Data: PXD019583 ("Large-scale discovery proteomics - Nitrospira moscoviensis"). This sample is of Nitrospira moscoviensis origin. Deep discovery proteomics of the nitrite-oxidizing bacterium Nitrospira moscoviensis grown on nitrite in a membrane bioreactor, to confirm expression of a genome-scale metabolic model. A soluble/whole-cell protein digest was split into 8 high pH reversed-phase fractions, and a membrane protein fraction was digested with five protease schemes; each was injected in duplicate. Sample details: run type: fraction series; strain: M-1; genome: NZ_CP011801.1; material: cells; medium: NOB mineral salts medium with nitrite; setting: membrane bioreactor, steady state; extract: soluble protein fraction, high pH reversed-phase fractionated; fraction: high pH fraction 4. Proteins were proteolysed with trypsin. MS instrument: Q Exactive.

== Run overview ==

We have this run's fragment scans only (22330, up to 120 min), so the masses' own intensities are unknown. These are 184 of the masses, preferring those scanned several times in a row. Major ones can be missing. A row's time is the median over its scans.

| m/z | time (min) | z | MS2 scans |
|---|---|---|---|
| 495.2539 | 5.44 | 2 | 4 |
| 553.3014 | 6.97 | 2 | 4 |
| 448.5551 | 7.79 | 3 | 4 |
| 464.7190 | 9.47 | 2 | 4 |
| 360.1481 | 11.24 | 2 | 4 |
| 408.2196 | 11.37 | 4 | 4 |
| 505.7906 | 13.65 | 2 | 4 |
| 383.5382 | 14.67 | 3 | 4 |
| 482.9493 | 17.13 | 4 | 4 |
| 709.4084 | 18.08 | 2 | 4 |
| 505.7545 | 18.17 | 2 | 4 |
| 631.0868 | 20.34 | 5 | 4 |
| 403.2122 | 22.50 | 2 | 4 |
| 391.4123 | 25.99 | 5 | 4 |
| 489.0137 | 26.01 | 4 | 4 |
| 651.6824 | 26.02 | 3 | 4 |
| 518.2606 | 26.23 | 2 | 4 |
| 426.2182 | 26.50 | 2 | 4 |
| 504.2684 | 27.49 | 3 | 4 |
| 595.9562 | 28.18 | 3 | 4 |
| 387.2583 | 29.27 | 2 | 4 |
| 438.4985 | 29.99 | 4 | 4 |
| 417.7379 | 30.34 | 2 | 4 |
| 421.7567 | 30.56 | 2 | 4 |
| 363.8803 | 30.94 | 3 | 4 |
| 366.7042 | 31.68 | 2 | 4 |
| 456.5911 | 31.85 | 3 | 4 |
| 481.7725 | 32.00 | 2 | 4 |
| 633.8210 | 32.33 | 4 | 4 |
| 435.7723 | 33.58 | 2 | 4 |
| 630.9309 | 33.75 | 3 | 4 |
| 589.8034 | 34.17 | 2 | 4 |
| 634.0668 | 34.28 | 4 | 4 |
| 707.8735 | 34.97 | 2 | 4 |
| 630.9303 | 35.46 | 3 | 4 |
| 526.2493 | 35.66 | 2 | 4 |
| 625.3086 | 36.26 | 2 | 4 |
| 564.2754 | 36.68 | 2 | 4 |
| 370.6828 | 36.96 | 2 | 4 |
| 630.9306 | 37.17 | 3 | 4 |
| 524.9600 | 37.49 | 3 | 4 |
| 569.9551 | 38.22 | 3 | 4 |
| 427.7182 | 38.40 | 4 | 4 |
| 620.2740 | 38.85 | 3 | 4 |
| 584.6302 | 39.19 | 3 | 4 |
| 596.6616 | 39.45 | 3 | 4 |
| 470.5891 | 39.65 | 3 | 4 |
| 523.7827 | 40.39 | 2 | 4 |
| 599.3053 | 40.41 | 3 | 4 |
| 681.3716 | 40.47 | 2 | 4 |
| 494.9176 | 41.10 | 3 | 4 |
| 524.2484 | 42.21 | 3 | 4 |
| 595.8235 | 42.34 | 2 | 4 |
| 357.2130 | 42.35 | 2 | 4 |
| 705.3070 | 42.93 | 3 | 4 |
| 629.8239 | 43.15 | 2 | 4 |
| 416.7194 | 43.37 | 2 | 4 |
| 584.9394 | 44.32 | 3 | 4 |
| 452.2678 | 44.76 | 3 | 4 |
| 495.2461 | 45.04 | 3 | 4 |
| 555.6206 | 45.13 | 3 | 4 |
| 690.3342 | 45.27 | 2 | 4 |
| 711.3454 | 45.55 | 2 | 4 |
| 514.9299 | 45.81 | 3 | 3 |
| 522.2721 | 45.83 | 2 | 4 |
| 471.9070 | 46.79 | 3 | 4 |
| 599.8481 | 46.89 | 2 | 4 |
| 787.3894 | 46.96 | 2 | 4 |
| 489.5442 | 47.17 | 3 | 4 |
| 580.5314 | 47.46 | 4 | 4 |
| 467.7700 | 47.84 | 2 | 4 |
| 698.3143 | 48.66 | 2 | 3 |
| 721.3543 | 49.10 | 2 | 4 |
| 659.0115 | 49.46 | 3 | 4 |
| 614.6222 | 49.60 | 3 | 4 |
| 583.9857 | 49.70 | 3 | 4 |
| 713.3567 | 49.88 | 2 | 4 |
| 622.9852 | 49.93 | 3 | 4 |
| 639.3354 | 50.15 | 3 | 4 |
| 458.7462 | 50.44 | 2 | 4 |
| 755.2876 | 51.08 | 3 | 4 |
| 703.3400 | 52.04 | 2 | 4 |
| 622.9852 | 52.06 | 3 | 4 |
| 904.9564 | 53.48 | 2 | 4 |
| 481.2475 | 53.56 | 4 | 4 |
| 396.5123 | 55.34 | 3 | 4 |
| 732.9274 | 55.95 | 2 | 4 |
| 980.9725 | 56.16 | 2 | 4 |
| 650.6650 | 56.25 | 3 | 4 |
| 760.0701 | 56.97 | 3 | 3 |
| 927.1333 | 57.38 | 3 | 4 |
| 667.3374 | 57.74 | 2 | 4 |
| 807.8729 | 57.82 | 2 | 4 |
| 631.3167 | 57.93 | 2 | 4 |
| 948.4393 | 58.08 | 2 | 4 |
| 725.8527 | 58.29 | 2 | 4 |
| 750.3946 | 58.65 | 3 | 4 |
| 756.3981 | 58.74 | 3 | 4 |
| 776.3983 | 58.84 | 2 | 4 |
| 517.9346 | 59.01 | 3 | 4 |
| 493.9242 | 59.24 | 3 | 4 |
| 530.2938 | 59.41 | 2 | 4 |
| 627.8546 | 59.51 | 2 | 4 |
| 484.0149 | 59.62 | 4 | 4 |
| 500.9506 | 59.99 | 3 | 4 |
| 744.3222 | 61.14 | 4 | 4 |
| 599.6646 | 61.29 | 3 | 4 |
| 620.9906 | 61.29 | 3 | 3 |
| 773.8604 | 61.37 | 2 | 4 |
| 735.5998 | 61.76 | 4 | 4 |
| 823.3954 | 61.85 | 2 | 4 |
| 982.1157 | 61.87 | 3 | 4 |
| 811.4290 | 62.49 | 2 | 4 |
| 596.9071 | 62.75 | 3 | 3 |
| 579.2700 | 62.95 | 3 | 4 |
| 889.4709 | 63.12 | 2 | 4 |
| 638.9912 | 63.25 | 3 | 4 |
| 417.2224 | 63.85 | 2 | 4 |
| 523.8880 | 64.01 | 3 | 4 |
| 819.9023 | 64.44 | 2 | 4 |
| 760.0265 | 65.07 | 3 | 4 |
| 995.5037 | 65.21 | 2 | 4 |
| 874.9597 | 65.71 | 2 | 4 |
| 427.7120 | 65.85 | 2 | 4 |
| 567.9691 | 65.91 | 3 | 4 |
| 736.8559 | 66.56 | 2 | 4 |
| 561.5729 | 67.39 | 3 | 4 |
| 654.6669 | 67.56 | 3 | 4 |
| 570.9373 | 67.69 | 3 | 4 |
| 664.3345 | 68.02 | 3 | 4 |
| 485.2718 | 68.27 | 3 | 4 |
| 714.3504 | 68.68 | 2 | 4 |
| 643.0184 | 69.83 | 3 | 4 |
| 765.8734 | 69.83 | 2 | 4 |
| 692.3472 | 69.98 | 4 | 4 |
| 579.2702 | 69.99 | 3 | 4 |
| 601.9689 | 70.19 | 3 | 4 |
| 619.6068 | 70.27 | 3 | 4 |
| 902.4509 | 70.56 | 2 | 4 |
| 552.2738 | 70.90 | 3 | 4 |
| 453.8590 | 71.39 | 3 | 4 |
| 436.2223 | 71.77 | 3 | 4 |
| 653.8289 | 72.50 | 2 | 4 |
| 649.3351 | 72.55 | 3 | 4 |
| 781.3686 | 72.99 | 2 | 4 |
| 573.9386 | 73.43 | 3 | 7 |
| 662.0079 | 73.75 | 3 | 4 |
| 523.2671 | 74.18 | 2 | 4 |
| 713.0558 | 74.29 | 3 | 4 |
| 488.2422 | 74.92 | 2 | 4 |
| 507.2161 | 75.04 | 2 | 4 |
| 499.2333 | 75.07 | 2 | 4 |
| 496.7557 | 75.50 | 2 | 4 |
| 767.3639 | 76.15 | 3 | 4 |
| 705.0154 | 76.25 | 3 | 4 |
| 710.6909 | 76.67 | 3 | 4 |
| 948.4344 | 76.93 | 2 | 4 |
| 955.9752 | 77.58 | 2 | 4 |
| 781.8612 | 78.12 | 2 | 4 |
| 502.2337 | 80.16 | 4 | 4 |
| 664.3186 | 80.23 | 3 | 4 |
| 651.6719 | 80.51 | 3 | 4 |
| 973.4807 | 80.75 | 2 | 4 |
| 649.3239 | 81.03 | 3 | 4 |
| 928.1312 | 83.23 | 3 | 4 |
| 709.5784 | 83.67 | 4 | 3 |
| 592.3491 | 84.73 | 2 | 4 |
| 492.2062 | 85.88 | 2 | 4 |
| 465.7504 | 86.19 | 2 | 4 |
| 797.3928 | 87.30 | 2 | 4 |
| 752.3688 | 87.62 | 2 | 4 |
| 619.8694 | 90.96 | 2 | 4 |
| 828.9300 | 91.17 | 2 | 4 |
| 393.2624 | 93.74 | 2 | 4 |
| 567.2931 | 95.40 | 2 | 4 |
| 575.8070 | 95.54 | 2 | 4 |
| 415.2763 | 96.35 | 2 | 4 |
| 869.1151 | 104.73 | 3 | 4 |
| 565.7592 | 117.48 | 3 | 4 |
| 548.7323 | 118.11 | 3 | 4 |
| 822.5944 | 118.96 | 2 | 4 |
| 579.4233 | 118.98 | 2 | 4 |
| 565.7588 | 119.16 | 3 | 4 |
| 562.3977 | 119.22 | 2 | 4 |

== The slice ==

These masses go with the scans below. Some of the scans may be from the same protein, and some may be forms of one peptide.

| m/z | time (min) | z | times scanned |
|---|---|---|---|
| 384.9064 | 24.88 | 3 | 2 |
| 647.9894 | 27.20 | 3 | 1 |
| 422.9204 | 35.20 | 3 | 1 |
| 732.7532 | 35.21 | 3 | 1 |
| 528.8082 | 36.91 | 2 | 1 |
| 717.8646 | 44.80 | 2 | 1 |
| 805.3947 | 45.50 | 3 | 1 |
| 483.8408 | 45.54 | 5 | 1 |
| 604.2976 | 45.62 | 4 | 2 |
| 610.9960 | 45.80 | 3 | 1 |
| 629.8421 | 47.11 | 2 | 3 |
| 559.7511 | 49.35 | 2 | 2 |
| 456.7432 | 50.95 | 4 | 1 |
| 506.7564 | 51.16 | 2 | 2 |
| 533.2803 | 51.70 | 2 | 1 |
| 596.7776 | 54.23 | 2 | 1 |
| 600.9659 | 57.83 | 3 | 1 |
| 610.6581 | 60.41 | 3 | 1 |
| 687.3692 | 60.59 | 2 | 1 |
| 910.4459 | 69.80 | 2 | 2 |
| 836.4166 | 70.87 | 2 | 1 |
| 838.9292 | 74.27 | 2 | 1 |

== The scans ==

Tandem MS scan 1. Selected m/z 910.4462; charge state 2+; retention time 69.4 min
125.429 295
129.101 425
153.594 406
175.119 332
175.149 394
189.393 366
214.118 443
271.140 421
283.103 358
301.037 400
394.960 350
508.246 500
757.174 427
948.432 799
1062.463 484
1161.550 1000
Best match: VNGQFIVNPDLDTMEK
Confidence: 90%
Source protein: Polyribonucleotide nucleotidyltransferase (pnp, A0A0K2GJQ2)
Fragment matches: y10 1161.550, y8 948.432, y4 508.246, y9 1062.463, b2 214.118, y1-H2O 129.101, b3 271.140

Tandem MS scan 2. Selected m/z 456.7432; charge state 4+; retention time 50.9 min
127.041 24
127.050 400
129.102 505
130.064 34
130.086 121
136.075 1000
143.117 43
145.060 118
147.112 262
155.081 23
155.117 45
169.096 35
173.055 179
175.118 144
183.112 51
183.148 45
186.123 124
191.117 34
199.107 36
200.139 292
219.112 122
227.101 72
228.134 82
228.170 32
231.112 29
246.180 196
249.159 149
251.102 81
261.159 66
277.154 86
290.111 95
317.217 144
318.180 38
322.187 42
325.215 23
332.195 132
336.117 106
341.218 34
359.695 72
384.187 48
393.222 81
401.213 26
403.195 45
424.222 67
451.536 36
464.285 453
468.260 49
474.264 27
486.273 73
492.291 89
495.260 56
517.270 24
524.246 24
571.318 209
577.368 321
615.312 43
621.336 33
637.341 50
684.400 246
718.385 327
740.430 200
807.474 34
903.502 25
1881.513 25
Best match: unidentified
Several fragments fit a peptide of similar m/z: EFKVEANVGKPEVAFR [z=4] - y1 175.118, y2 322.187, y3 393.222, y4 492.291, y5 621.336, y6 718.385, y8 903.502

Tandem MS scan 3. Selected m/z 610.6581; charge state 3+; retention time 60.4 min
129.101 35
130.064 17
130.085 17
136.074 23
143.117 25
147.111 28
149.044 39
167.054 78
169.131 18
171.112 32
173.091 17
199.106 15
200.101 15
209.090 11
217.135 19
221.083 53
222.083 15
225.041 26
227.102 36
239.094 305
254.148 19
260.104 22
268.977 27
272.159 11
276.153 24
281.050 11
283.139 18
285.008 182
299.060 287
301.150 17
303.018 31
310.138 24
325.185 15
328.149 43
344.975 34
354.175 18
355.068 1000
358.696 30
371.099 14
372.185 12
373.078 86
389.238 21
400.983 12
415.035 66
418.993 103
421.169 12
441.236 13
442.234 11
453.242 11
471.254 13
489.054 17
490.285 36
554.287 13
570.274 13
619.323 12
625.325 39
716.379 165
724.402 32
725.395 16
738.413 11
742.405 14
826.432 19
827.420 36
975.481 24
Best match: VATAQATVLMQPETLEK
Confidence: 99%
Source protein: Cyclic pyranopterin monophosphate synthase (moaC, A0A0K2GAF4)
Fragment matches: y6 716.379, b7-H2O 625.325, y7-NH3 827.420, y4 490.285, y1-H2O 129.101, b8-H2O 724.402, b2 171.112, y6²⁺ 358.696, y1 147.111, a2 143.117, y8 975.481, y2 276.153, y3 389.238, b3-H2O 254.148, y7-H2O 826.432, y1-NH3 130.085, b4-H2O 325.185, b8 742.405, b5 471.254, y5 619.323, b3 272.159, b5-H2O 453.242

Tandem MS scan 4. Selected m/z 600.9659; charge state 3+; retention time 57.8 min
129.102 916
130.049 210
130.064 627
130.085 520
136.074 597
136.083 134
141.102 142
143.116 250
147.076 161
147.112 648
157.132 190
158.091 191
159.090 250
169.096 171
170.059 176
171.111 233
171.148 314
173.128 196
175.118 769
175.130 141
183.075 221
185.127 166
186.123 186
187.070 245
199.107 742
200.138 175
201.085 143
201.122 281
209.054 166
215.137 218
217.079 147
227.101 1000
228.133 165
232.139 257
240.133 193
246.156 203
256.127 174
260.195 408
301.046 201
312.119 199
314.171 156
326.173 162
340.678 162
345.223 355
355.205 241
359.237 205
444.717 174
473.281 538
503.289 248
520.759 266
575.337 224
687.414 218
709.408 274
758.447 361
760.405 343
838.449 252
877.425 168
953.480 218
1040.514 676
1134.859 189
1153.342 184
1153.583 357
Best match: IGSENFLSDEGGHVLAR
Confidence: 99%
Source protein: Putative Cell division protein FtsQ (NITMOv2_0626, A0A0K2G8X4)
Fragment matches: y1 175.118, y10 1040.514, y11 1153.583, y7 709.408, y10²⁺ 520.759, y8 838.449, a2 143.116, y7²⁺ 355.205, b2 171.111, y9 953.480, y3 359.237, y2 246.156, b3-H2O 240.133, y1-NH3 158.091

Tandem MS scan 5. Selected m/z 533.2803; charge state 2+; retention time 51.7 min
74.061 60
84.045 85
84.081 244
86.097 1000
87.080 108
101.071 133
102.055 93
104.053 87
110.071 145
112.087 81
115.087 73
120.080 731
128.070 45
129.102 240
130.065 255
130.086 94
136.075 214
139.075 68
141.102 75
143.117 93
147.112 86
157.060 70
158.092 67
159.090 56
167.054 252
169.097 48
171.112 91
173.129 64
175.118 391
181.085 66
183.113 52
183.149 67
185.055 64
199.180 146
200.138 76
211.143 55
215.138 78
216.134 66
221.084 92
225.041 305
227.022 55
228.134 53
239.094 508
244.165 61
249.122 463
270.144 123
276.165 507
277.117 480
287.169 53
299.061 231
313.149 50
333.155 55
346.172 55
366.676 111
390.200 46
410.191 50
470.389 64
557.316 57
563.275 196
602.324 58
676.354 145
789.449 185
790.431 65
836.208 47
Best match: FELLTADTR
Confidence: 99%
Source protein: PIN domain-containing protein (NITMOv2_2772, A0A0K2GE00)
Fragment matches: immonium L/I 86.097, immonium F 120.080, y2 276.165, b2 277.117, a2 249.122, y1 175.118, y5 563.275, y7 789.449, y6 676.354, immonium E 102.055, immonium E-H2O 84.045, immonium R-NH3 112.087, int. LT 215.138, y1-NH3 158.092, immonium T 74.061, b3 390.200

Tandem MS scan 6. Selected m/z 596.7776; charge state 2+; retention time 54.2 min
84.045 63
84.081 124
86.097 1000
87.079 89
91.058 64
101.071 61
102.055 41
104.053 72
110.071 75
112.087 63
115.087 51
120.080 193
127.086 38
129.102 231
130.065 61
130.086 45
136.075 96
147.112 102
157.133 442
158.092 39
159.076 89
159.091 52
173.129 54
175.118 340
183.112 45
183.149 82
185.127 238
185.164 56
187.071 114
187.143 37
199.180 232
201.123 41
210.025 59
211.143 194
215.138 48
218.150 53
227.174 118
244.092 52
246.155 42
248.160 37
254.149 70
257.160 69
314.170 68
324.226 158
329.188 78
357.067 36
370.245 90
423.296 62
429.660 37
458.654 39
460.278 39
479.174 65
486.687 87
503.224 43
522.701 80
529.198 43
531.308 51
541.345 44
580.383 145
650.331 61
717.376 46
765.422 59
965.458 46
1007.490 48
Best match: unassigned

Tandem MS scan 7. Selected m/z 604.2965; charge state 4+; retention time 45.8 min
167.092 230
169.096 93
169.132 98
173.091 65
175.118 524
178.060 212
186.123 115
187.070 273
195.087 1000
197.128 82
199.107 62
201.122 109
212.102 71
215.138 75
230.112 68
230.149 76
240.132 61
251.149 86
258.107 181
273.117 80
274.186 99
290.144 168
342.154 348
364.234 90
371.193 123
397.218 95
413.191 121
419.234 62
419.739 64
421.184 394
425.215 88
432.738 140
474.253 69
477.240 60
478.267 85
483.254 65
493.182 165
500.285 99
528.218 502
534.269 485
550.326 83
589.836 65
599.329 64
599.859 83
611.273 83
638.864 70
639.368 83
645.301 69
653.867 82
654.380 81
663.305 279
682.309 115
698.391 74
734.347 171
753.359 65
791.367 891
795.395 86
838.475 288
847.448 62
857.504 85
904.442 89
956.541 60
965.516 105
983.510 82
Best match: GHFADPSTKKPEGGTLGAELMDR
Confidence: 99%
Source protein: Light-independent protochlorophyllide reductase subunit B-like C-terminal domain-containing protein (NITMOv2_0362, A0A0K2G763)
Fragment matches: b2 195.087, y7 791.367, y1 175.118, b5 528.218, y4 534.269, y3 421.184, b3 342.154, y5 663.305, int. AD 187.070, a2 167.092, int. GAE 258.107, y6 734.347, y2 290.144, int. LGAE 371.193, b4 413.191, int. TL-H2O 197.128, y2-NH3 273.117, int. TK 230.149, int. TL 215.138, y5-H2O 645.301

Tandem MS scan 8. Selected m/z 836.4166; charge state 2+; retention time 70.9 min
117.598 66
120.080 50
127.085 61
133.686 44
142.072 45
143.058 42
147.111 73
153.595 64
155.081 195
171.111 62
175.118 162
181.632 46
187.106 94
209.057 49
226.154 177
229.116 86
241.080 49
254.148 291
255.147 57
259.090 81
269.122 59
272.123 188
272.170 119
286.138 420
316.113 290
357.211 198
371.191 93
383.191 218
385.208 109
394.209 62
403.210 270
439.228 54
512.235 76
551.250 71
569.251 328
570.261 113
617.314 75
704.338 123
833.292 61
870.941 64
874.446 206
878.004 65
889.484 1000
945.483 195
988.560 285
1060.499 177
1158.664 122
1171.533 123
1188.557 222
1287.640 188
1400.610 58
Best match: IGDVVQDAGLSVDMPR
Confidence: 99%
Source protein: 3-dehydroquinate synthase (aroB, A0A0K2G9M9)
Fragment matches: b3 286.138, y3 403.210, y11 1188.557, y8 874.446, a4 357.211, y9 945.483, int. GDV 272.123, y12 1287.640, y10 1060.499, y1 175.118, y6 704.338, y11-NH3 1171.533, y2 272.170, b4 385.208, int. GDVV 371.191, y5 617.314, b2 171.111, y2-NH3 255.147

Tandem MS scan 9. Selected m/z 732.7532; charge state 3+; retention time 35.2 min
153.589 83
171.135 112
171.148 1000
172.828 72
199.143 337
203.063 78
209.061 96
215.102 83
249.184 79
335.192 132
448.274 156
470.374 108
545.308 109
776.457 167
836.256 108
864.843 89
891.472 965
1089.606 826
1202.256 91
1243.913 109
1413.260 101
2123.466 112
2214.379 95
Best match: not identified

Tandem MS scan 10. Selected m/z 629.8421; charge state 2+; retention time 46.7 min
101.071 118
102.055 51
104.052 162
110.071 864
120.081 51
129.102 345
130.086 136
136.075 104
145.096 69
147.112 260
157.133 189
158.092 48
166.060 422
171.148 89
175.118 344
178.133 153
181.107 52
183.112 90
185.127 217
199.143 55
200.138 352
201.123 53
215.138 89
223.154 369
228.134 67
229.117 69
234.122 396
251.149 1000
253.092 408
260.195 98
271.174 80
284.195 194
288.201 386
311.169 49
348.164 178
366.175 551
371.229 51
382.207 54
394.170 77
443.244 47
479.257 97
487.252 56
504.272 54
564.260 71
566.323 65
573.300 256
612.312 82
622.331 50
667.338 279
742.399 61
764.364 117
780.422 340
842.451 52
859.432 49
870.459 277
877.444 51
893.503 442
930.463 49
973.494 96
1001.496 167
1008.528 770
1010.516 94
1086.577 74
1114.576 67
Best match: LHDIIYSELR
Confidence: 99%
Source protein: Protein HflC (hflC, A0A0K2GHW4)
Fragment matches: b2 251.149, immonium H 110.071, y8 1008.528, b3 366.175, y7 893.503, int. HD 253.092, y2 288.201, a2 223.154, y1 175.118, y6 780.422, y5 667.338, y9²⁺ 573.300, b3-H2O 348.164, immonium Y 136.075, b4 479.257, y2-NH3 271.174, int. DI 229.117, y4-NH3 487.252, y4 504.272, int. DI-CO 201.123, immonium E 102.055, y1-NH3 158.092

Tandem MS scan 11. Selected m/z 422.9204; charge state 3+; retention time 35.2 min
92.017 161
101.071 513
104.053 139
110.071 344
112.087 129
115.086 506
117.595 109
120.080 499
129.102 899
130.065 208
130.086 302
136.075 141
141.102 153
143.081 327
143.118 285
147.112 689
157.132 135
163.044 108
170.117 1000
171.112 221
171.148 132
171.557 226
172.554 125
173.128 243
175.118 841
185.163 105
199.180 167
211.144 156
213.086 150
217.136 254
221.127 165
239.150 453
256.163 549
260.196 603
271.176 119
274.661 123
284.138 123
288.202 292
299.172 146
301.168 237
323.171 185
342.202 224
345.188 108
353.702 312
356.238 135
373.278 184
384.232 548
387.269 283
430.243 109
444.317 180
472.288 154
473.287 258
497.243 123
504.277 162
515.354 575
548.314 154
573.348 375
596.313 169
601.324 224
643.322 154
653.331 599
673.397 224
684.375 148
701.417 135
Best match: VRQPDGVAAIIK
Confidence: 99%
Source protein: 3-dehydroquinate synthase (aroB, A0A0K2G9M9)
Fragment matches: y1-H2O 129.102, y1 147.112, y2 260.196, b6 653.331, y5 515.354, int. AAI 256.163, b3 384.232, immonium Q 101.071, b2-NH3²⁺ 120.080, b2-NH3 239.150, y1-NH3 130.086, y3 373.278, y4 444.317, b5 596.313, b10²⁺ 504.277, int. GVAA 299.172, a3 356.238, immonium R-NH3 112.087, int. RQPD 497.243

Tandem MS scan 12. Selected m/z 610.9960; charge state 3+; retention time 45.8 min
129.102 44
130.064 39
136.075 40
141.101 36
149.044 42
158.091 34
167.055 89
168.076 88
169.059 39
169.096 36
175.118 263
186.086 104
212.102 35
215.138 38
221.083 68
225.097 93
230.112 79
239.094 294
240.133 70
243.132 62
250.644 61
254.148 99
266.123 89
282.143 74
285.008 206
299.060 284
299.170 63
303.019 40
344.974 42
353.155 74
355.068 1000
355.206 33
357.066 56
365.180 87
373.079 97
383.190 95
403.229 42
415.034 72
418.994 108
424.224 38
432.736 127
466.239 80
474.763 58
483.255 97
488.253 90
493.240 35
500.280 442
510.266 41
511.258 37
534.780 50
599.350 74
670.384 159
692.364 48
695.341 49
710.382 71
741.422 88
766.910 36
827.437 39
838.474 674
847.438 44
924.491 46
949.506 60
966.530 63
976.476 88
Best match: QGITQLSHQPAAVPLDR
Confidence: 99%
Source protein: Predicted DNA-binding protein ribbon-helix-helix domain-containing protein (NITMOv2_3054, A0A0K2GES8)
Fragment matches: y8 838.474, y4 500.280, y1 175.118, y6 670.384, b2 186.086, y4-NH3 483.255, b4-NH3 383.190, int. SH 225.097, b9-H2O²⁺ 488.253, int. HQ 266.123, b9-NH3 976.476, y7 741.422, b2-H2O 168.076, int. QLSH 466.239, int. TQ 230.112, b3-NH3 282.143, y5 599.350, int. SHQ 353.155, b7-H2O 710.382, int. PAA 240.133, b3 299.170, y9 966.530, y4²⁺ 250.644, y9-NH3 949.506, y9-H2O²⁺ 474.763, b8-H2O 847.438, y3 403.229, b5-H2O 510.266, b2-NH3 169.059, int. IT 215.138, b8-H2O²⁺ 424.224, int. PA-CO 141.101, int. PA 169.096, y14²⁺ 766.910, int. TQ-H2O 212.102, a2 158.091

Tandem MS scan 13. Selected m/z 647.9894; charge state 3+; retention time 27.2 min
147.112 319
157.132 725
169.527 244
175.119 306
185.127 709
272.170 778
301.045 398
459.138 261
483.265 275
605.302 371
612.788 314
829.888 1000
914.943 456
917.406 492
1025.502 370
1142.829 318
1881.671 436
Best match: IAVSC(cam)TRPTDHVAC(cam)QVK
Confidence: 90%
Source protein: Pyridoxamine 5'-phosphate oxidase putative domain-containing protein (NITMOv2_0463, A0A0K2G7S5)
Fragment matches: y14²⁺ 829.888, a2 157.132, b2 185.127, y16²⁺ 914.943, y5 605.302, y1 147.112

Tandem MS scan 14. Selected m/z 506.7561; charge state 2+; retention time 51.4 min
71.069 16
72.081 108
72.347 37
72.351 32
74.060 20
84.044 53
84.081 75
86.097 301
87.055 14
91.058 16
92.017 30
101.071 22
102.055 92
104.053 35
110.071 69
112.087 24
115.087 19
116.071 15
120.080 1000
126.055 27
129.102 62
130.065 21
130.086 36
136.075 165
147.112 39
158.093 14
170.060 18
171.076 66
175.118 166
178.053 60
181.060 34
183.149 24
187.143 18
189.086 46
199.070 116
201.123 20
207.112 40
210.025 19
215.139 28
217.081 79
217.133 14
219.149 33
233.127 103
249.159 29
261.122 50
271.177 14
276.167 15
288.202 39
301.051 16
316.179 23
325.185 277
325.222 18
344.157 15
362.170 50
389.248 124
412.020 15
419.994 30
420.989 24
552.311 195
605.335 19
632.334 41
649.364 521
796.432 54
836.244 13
Best match: ESFPYTLR
Confidence: 99%
Source protein: Polyribonucleotide nucleotidyltransferase (pnp, A0A0K2GJQ2)
Fragment matches: immonium F 120.080, y5 649.364, immonium L/I 86.097, y5²⁺ 325.185, y4 552.311, y1 175.118, immonium Y 136.075, y3 389.248, b2-H2O 199.070, int. PY-CO 233.127, a1 102.055, b2 217.081, y6 796.432, immonium E-H2O 84.044, int. PY 261.122, int. PYT 362.170, a2 189.086, y5-NH3 632.334, y2 288.202, int. TL 215.139, immonium R-NH3 112.087, y5-H2O²⁺ 316.179, immonium T 74.060, int. TL-CO 187.143, int. PYT-H2O 344.157, y1-NH3 158.093, y2-NH3 271.177

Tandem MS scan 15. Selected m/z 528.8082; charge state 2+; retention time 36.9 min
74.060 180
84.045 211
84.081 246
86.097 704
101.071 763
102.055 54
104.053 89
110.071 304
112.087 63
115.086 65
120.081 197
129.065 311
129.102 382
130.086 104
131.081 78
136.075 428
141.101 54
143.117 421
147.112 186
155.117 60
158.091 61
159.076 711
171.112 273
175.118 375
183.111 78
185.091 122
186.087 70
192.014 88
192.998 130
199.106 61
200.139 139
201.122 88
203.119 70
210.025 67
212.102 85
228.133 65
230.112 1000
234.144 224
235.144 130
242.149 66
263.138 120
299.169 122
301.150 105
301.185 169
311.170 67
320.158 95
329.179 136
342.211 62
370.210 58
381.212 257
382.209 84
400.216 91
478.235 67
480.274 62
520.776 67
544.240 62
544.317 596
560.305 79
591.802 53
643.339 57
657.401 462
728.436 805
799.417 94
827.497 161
Best match: TGAVAIGQLAR
Confidence: 99%
Source protein: DprA winged helix domain-containing protein (NITMOv2_1277, A0A0K2G9T7)
Fragment matches: b3 230.112, y7 728.436, immonium Q 101.071, b2 159.076, immonium L/I 86.097, y5 544.317, y6 657.401, int. AV-CO 143.117, y1 175.118, int. GA 129.065, int. AV 171.112, immonium Q-NH3 84.045, a1 74.060, a4 301.185, y8 827.497, b4 329.179, int. IGQ 299.169, b5 400.216, b3-H2O 212.102, b5-H2O 382.209, a2 131.081, int. GQ 186.087, b4-H2O 311.170, int. QL 242.149, int. GAV 228.133, immonium R-NH3 112.087, y3-NH3 342.211, y1-NH3 158.091

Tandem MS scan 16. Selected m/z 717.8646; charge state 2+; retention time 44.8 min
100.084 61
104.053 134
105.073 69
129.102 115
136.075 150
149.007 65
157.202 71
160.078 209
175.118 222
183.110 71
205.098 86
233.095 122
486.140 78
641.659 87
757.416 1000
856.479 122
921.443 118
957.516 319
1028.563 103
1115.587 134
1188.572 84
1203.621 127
Best match: MTSSATVPVSLGER
Confidence: 90%
Source protein: 3-dehydroquinate synthase (aroB, A0A0K2G9M9)
Fragment matches: y7 757.416, y9 957.516, y1 175.118, y11 1115.587, immonium M 104.053, b2 233.095, y8 856.479, y10 1028.563, a2 205.098

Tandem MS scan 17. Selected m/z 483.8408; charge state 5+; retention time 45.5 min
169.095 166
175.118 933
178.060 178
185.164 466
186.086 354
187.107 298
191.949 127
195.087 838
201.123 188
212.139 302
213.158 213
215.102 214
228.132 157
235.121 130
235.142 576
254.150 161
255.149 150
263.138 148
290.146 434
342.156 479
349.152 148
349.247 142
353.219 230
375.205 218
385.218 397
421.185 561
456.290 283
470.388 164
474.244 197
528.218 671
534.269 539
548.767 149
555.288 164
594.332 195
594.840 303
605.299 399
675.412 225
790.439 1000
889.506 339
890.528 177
Best match: GHFADPSTKKPEGGTLGAELMDR via the M+1 peak
Confidence: 90%
Source protein: Light-independent protochlorophyllide reductase subunit B-like C-terminal domain-containing protein (NITMOv2_0362, A0A0K2G763)
Fragment matches: y1 175.118, b2 195.087, b5 528.218, y3 421.185, y4 534.269, b3 342.156, y2 290.146

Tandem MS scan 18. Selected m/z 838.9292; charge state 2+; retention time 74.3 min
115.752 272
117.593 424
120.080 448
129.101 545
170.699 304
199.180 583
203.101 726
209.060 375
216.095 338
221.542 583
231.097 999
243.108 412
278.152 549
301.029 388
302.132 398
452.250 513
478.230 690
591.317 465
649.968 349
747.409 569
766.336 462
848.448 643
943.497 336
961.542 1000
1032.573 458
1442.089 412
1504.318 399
Best match: TEATNQAITGVLAEMK
Confidence: 99%
Source protein: Putative Zn-dependent peptidase, M16 family (NITMOv2_4177, A0A0K2GIW3)
Fragment matches: y9 961.542, b2 231.097, a2 203.101, y4 478.230, y8 848.448, y7 747.409, y2 278.152, y1-H2O 129.101, y5 591.317, y10 1032.573, int. NQ 243.108, b3 302.132, int. TN 216.095

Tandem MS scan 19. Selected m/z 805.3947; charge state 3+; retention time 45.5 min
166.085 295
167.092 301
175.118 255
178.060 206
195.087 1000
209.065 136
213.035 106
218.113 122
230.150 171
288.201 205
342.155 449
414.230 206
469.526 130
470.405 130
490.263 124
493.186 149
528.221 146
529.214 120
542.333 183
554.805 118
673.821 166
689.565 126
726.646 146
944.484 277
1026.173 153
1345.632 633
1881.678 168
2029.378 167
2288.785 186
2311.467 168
The same neutral mass as scan 7, at another charge and at about the same time. The peaks in common include scan 7's b2, b3, b5 and y1.
Best match: GHFADPSTKKPEGGTLGAELMDR
Confidence: 60%
Source protein: Light-independent protochlorophyllide reductase subunit B-like C-terminal domain-containing protein (NITMOv2_0362, A0A0K2G763), if the peptide is right
Fragment matches: b2 195.087, y13 1345.632, b3 342.155, a2 167.092, y1 175.118, int. TK 230.150, b5 528.221

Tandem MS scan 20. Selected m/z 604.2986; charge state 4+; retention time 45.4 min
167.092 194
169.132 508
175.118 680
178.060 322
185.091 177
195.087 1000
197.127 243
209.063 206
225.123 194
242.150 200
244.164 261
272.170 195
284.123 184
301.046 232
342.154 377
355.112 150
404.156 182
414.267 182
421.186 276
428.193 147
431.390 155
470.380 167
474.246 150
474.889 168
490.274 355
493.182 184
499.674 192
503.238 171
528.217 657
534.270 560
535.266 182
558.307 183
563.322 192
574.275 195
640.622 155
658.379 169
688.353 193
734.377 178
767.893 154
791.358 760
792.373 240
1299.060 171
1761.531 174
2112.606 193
The same precursor as scan 7 and at about the same time. Recurring here: scan 7's b2, b3, b5, y1, y3, y4 and y7.
Best match: GHFADPSTKKPEGGTLGAELMDR
Confidence: 90%
Source protein: Light-independent protochlorophyllide reductase subunit B-like C-terminal domain-containing protein (NITMOv2_0362, A0A0K2G763)
Fragment matches: b2 195.087, y7 791.358, y1 175.118, b5 528.217, y4 534.270, b3 342.154, y3 421.186, int. LGA 242.150, a2 167.092, int. ADP 284.123, y3-NH3 404.156, b10²⁺ 535.266, int. PS 185.091

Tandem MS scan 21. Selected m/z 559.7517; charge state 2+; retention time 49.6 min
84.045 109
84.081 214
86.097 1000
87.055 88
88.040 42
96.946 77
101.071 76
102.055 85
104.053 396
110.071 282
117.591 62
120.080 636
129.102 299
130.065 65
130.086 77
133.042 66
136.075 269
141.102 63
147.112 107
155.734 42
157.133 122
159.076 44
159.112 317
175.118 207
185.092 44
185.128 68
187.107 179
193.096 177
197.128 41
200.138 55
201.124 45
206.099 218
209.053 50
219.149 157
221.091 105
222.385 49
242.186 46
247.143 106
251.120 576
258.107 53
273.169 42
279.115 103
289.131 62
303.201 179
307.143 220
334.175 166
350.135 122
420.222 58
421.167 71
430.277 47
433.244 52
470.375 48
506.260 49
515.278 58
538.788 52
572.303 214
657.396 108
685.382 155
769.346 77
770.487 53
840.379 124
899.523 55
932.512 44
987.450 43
Best match: MFAGEYLC(cam)K
Confidence: 99%
Source protein: Transcriptional regulator MraZ (mraZ, A0A0K2G8V8)
Fragment matches: immonium L/I 86.097, immonium F 120.080, a2 251.120, immonium M 104.053, y1-H2O 129.102, immonium Y 136.075, y2 307.143, immonium K-NH3 84.081, y7 840.379, immonium E-H2O 84.045, y1 147.112, b2 279.115, immonium E 102.055, y1-NH3 130.086, y6 769.346, int. AGEY 421.167, immonium C(cam) 133.042, y2-H2O 289.131, y3 420.222, int. AGE 258.107, y8 987.450

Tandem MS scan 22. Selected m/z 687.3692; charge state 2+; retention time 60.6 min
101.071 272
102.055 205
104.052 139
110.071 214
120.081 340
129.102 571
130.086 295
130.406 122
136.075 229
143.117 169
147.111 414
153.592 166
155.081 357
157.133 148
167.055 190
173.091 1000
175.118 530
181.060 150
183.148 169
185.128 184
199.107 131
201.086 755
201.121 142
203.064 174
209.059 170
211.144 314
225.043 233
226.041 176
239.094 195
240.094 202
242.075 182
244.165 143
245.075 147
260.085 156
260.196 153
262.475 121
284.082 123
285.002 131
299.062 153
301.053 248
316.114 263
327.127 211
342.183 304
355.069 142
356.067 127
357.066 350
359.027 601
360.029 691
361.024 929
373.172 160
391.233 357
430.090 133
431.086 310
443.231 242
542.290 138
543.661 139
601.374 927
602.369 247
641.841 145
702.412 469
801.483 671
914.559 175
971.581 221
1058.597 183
Best match: AEDSGIVTPIMIK
Confidence: 99%
Source protein: D-xylulose 5-phosphate/D-fructose 6-phosphate phosphoketolase (NITMOv2_3892, A0A0K2GHE8)
Fragment matches: a2 173.091, y5 601.374, b2 201.086, y7 801.483, y1-H2O 129.102, y6 702.412, y1 147.111, y3 391.233, int. PIM 342.183, y1-NH3 130.086, b3 316.114, int. TPIM 443.231, y9 971.581, immonium E 102.055, int. DSG-H2O 242.075, y8 914.559, int. DSG 260.085, y2 260.196, immonium M 104.052

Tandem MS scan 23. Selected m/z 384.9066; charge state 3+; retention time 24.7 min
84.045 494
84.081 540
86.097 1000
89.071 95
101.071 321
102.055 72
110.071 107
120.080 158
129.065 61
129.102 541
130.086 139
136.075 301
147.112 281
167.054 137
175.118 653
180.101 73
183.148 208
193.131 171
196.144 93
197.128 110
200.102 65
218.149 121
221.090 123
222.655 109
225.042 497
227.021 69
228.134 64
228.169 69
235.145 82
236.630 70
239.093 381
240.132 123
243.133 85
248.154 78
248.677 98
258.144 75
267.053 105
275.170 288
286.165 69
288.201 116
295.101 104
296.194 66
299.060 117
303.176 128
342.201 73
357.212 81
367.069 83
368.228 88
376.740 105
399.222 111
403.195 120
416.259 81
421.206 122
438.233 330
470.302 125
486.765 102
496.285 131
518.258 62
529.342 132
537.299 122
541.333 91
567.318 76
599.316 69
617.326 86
Best match: VKELVAQPIR
Confidence: 99%
Source protein: Polyribonucleotide nucleotidyltransferase (pnp, A0A0K2GJQ2)
Fragment matches: immonium L/I 86.097, y1 175.118, immonium K-NH3 84.081, immonium E-H2O 84.045, immonium Q 101.071, y3²⁺ 193.131, y4-NH3 496.285, y2 288.201, y3-NH3 368.228, b3 357.212, y5-NH3 567.318, int. ELV 342.201, immonium E 102.055, b2 228.169
Looks chimeric with: EKYPVVYGAK [z=3] - y1 147.112, y2 218.149, b2 258.144, y3 275.170, b3 421.206, y4 438.233, b4 518.258, y5 537.299, b5 617.326

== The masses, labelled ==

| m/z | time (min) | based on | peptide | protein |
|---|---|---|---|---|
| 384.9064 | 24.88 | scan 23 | VKELVAQPIR | pnp |
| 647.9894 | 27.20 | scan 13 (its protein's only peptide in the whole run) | IAVSC(cam)TRPTDHVAC(cam)QVK | Pyridoxamine 5'-phosphate oxidase putative domain-containing protein (A0A0K2G7S5) (rests on one peptide) |
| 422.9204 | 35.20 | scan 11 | VRQPDGVAAIIK | aroB |
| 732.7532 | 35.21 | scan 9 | unknown | - |
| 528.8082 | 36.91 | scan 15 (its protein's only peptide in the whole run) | TGAVAIGQLAR | DprA winged helix domain-containing protein (A0A0K2G9T7) (rests on one peptide) |
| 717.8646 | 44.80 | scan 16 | MTSSATVPVSLGER | aroB |
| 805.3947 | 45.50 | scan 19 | GHFADPSTKKPEGGTLGAELMDR (uncertain) | Light-independent protochlorophyllide reductase subunit B-like C-terminal domain-containing protein (A0A0K2G763), if the peptide is right |
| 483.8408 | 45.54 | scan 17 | GHFADPSTKKPEGGTLGAELMDR via the M+1 peak | Light-independent protochlorophyllide reductase subunit B-like C-terminal domain-containing protein (A0A0K2G763) |
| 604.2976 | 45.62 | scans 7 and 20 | GHFADPSTKKPEGGTLGAELMDR | Light-independent protochlorophyllide reductase subunit B-like C-terminal domain-containing protein (A0A0K2G763) |
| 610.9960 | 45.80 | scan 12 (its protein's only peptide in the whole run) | QGITQLSHQPAAVPLDR | Predicted DNA-binding protein ribbon-helix-helix domain-containing protein (A0A0K2GES8) (rests on one peptide) |
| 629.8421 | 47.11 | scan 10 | LHDIIYSELR | hflC |
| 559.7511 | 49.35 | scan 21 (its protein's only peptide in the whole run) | MFAGEYLC(cam)K | mraZ (rests on one peptide) |
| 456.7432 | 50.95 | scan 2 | unknown | - |
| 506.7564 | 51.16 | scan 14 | ESFPYTLR | pnp |
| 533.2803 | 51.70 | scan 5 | FELLTADTR | PIN domain-containing protein (A0A0K2GE00) |
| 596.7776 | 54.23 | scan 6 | unknown | - |
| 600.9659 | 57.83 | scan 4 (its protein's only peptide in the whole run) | IGSENFLSDEGGHVLAR | Putative Cell division protein FtsQ (A0A0K2G8X4) (rests on one peptide) |
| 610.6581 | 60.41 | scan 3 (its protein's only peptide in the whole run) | VATAQATVLMQPETLEK | moaC (rests on one peptide) |
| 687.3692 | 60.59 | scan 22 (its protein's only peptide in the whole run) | AEDSGIVTPIMIK | D-xylulose 5-phosphate/D-fructose 6-phosphate phosphoketolase (A0A0K2GHE8) (rests on one peptide) |
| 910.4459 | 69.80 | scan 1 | VNGQFIVNPDLDTMEK | pnp |
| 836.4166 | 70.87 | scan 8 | IGDVVQDAGLSVDMPR | aroB |
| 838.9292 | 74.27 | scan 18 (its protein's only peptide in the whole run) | TEATNQAITGVLAEMK | Putative Zn-dependent peptidase, M16 family (A0A0K2GIW3) (rests on one peptide) |

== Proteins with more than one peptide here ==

- Scans 1, 14 and 23: 3 peptides of Polyribonucleotide nucleotidyltransferase (pnp, A0A0K2GJQ2). These scans cover residues 155-170, 244-253 and 417-424 of its 705 residues.
- Scans 8, 11 and 16: 3 peptides of 3-dehydroquinate synthase (aroB, A0A0K2G9M9). These scans cover residues 1-14, 213-224 and 297-312 of its 376 residues.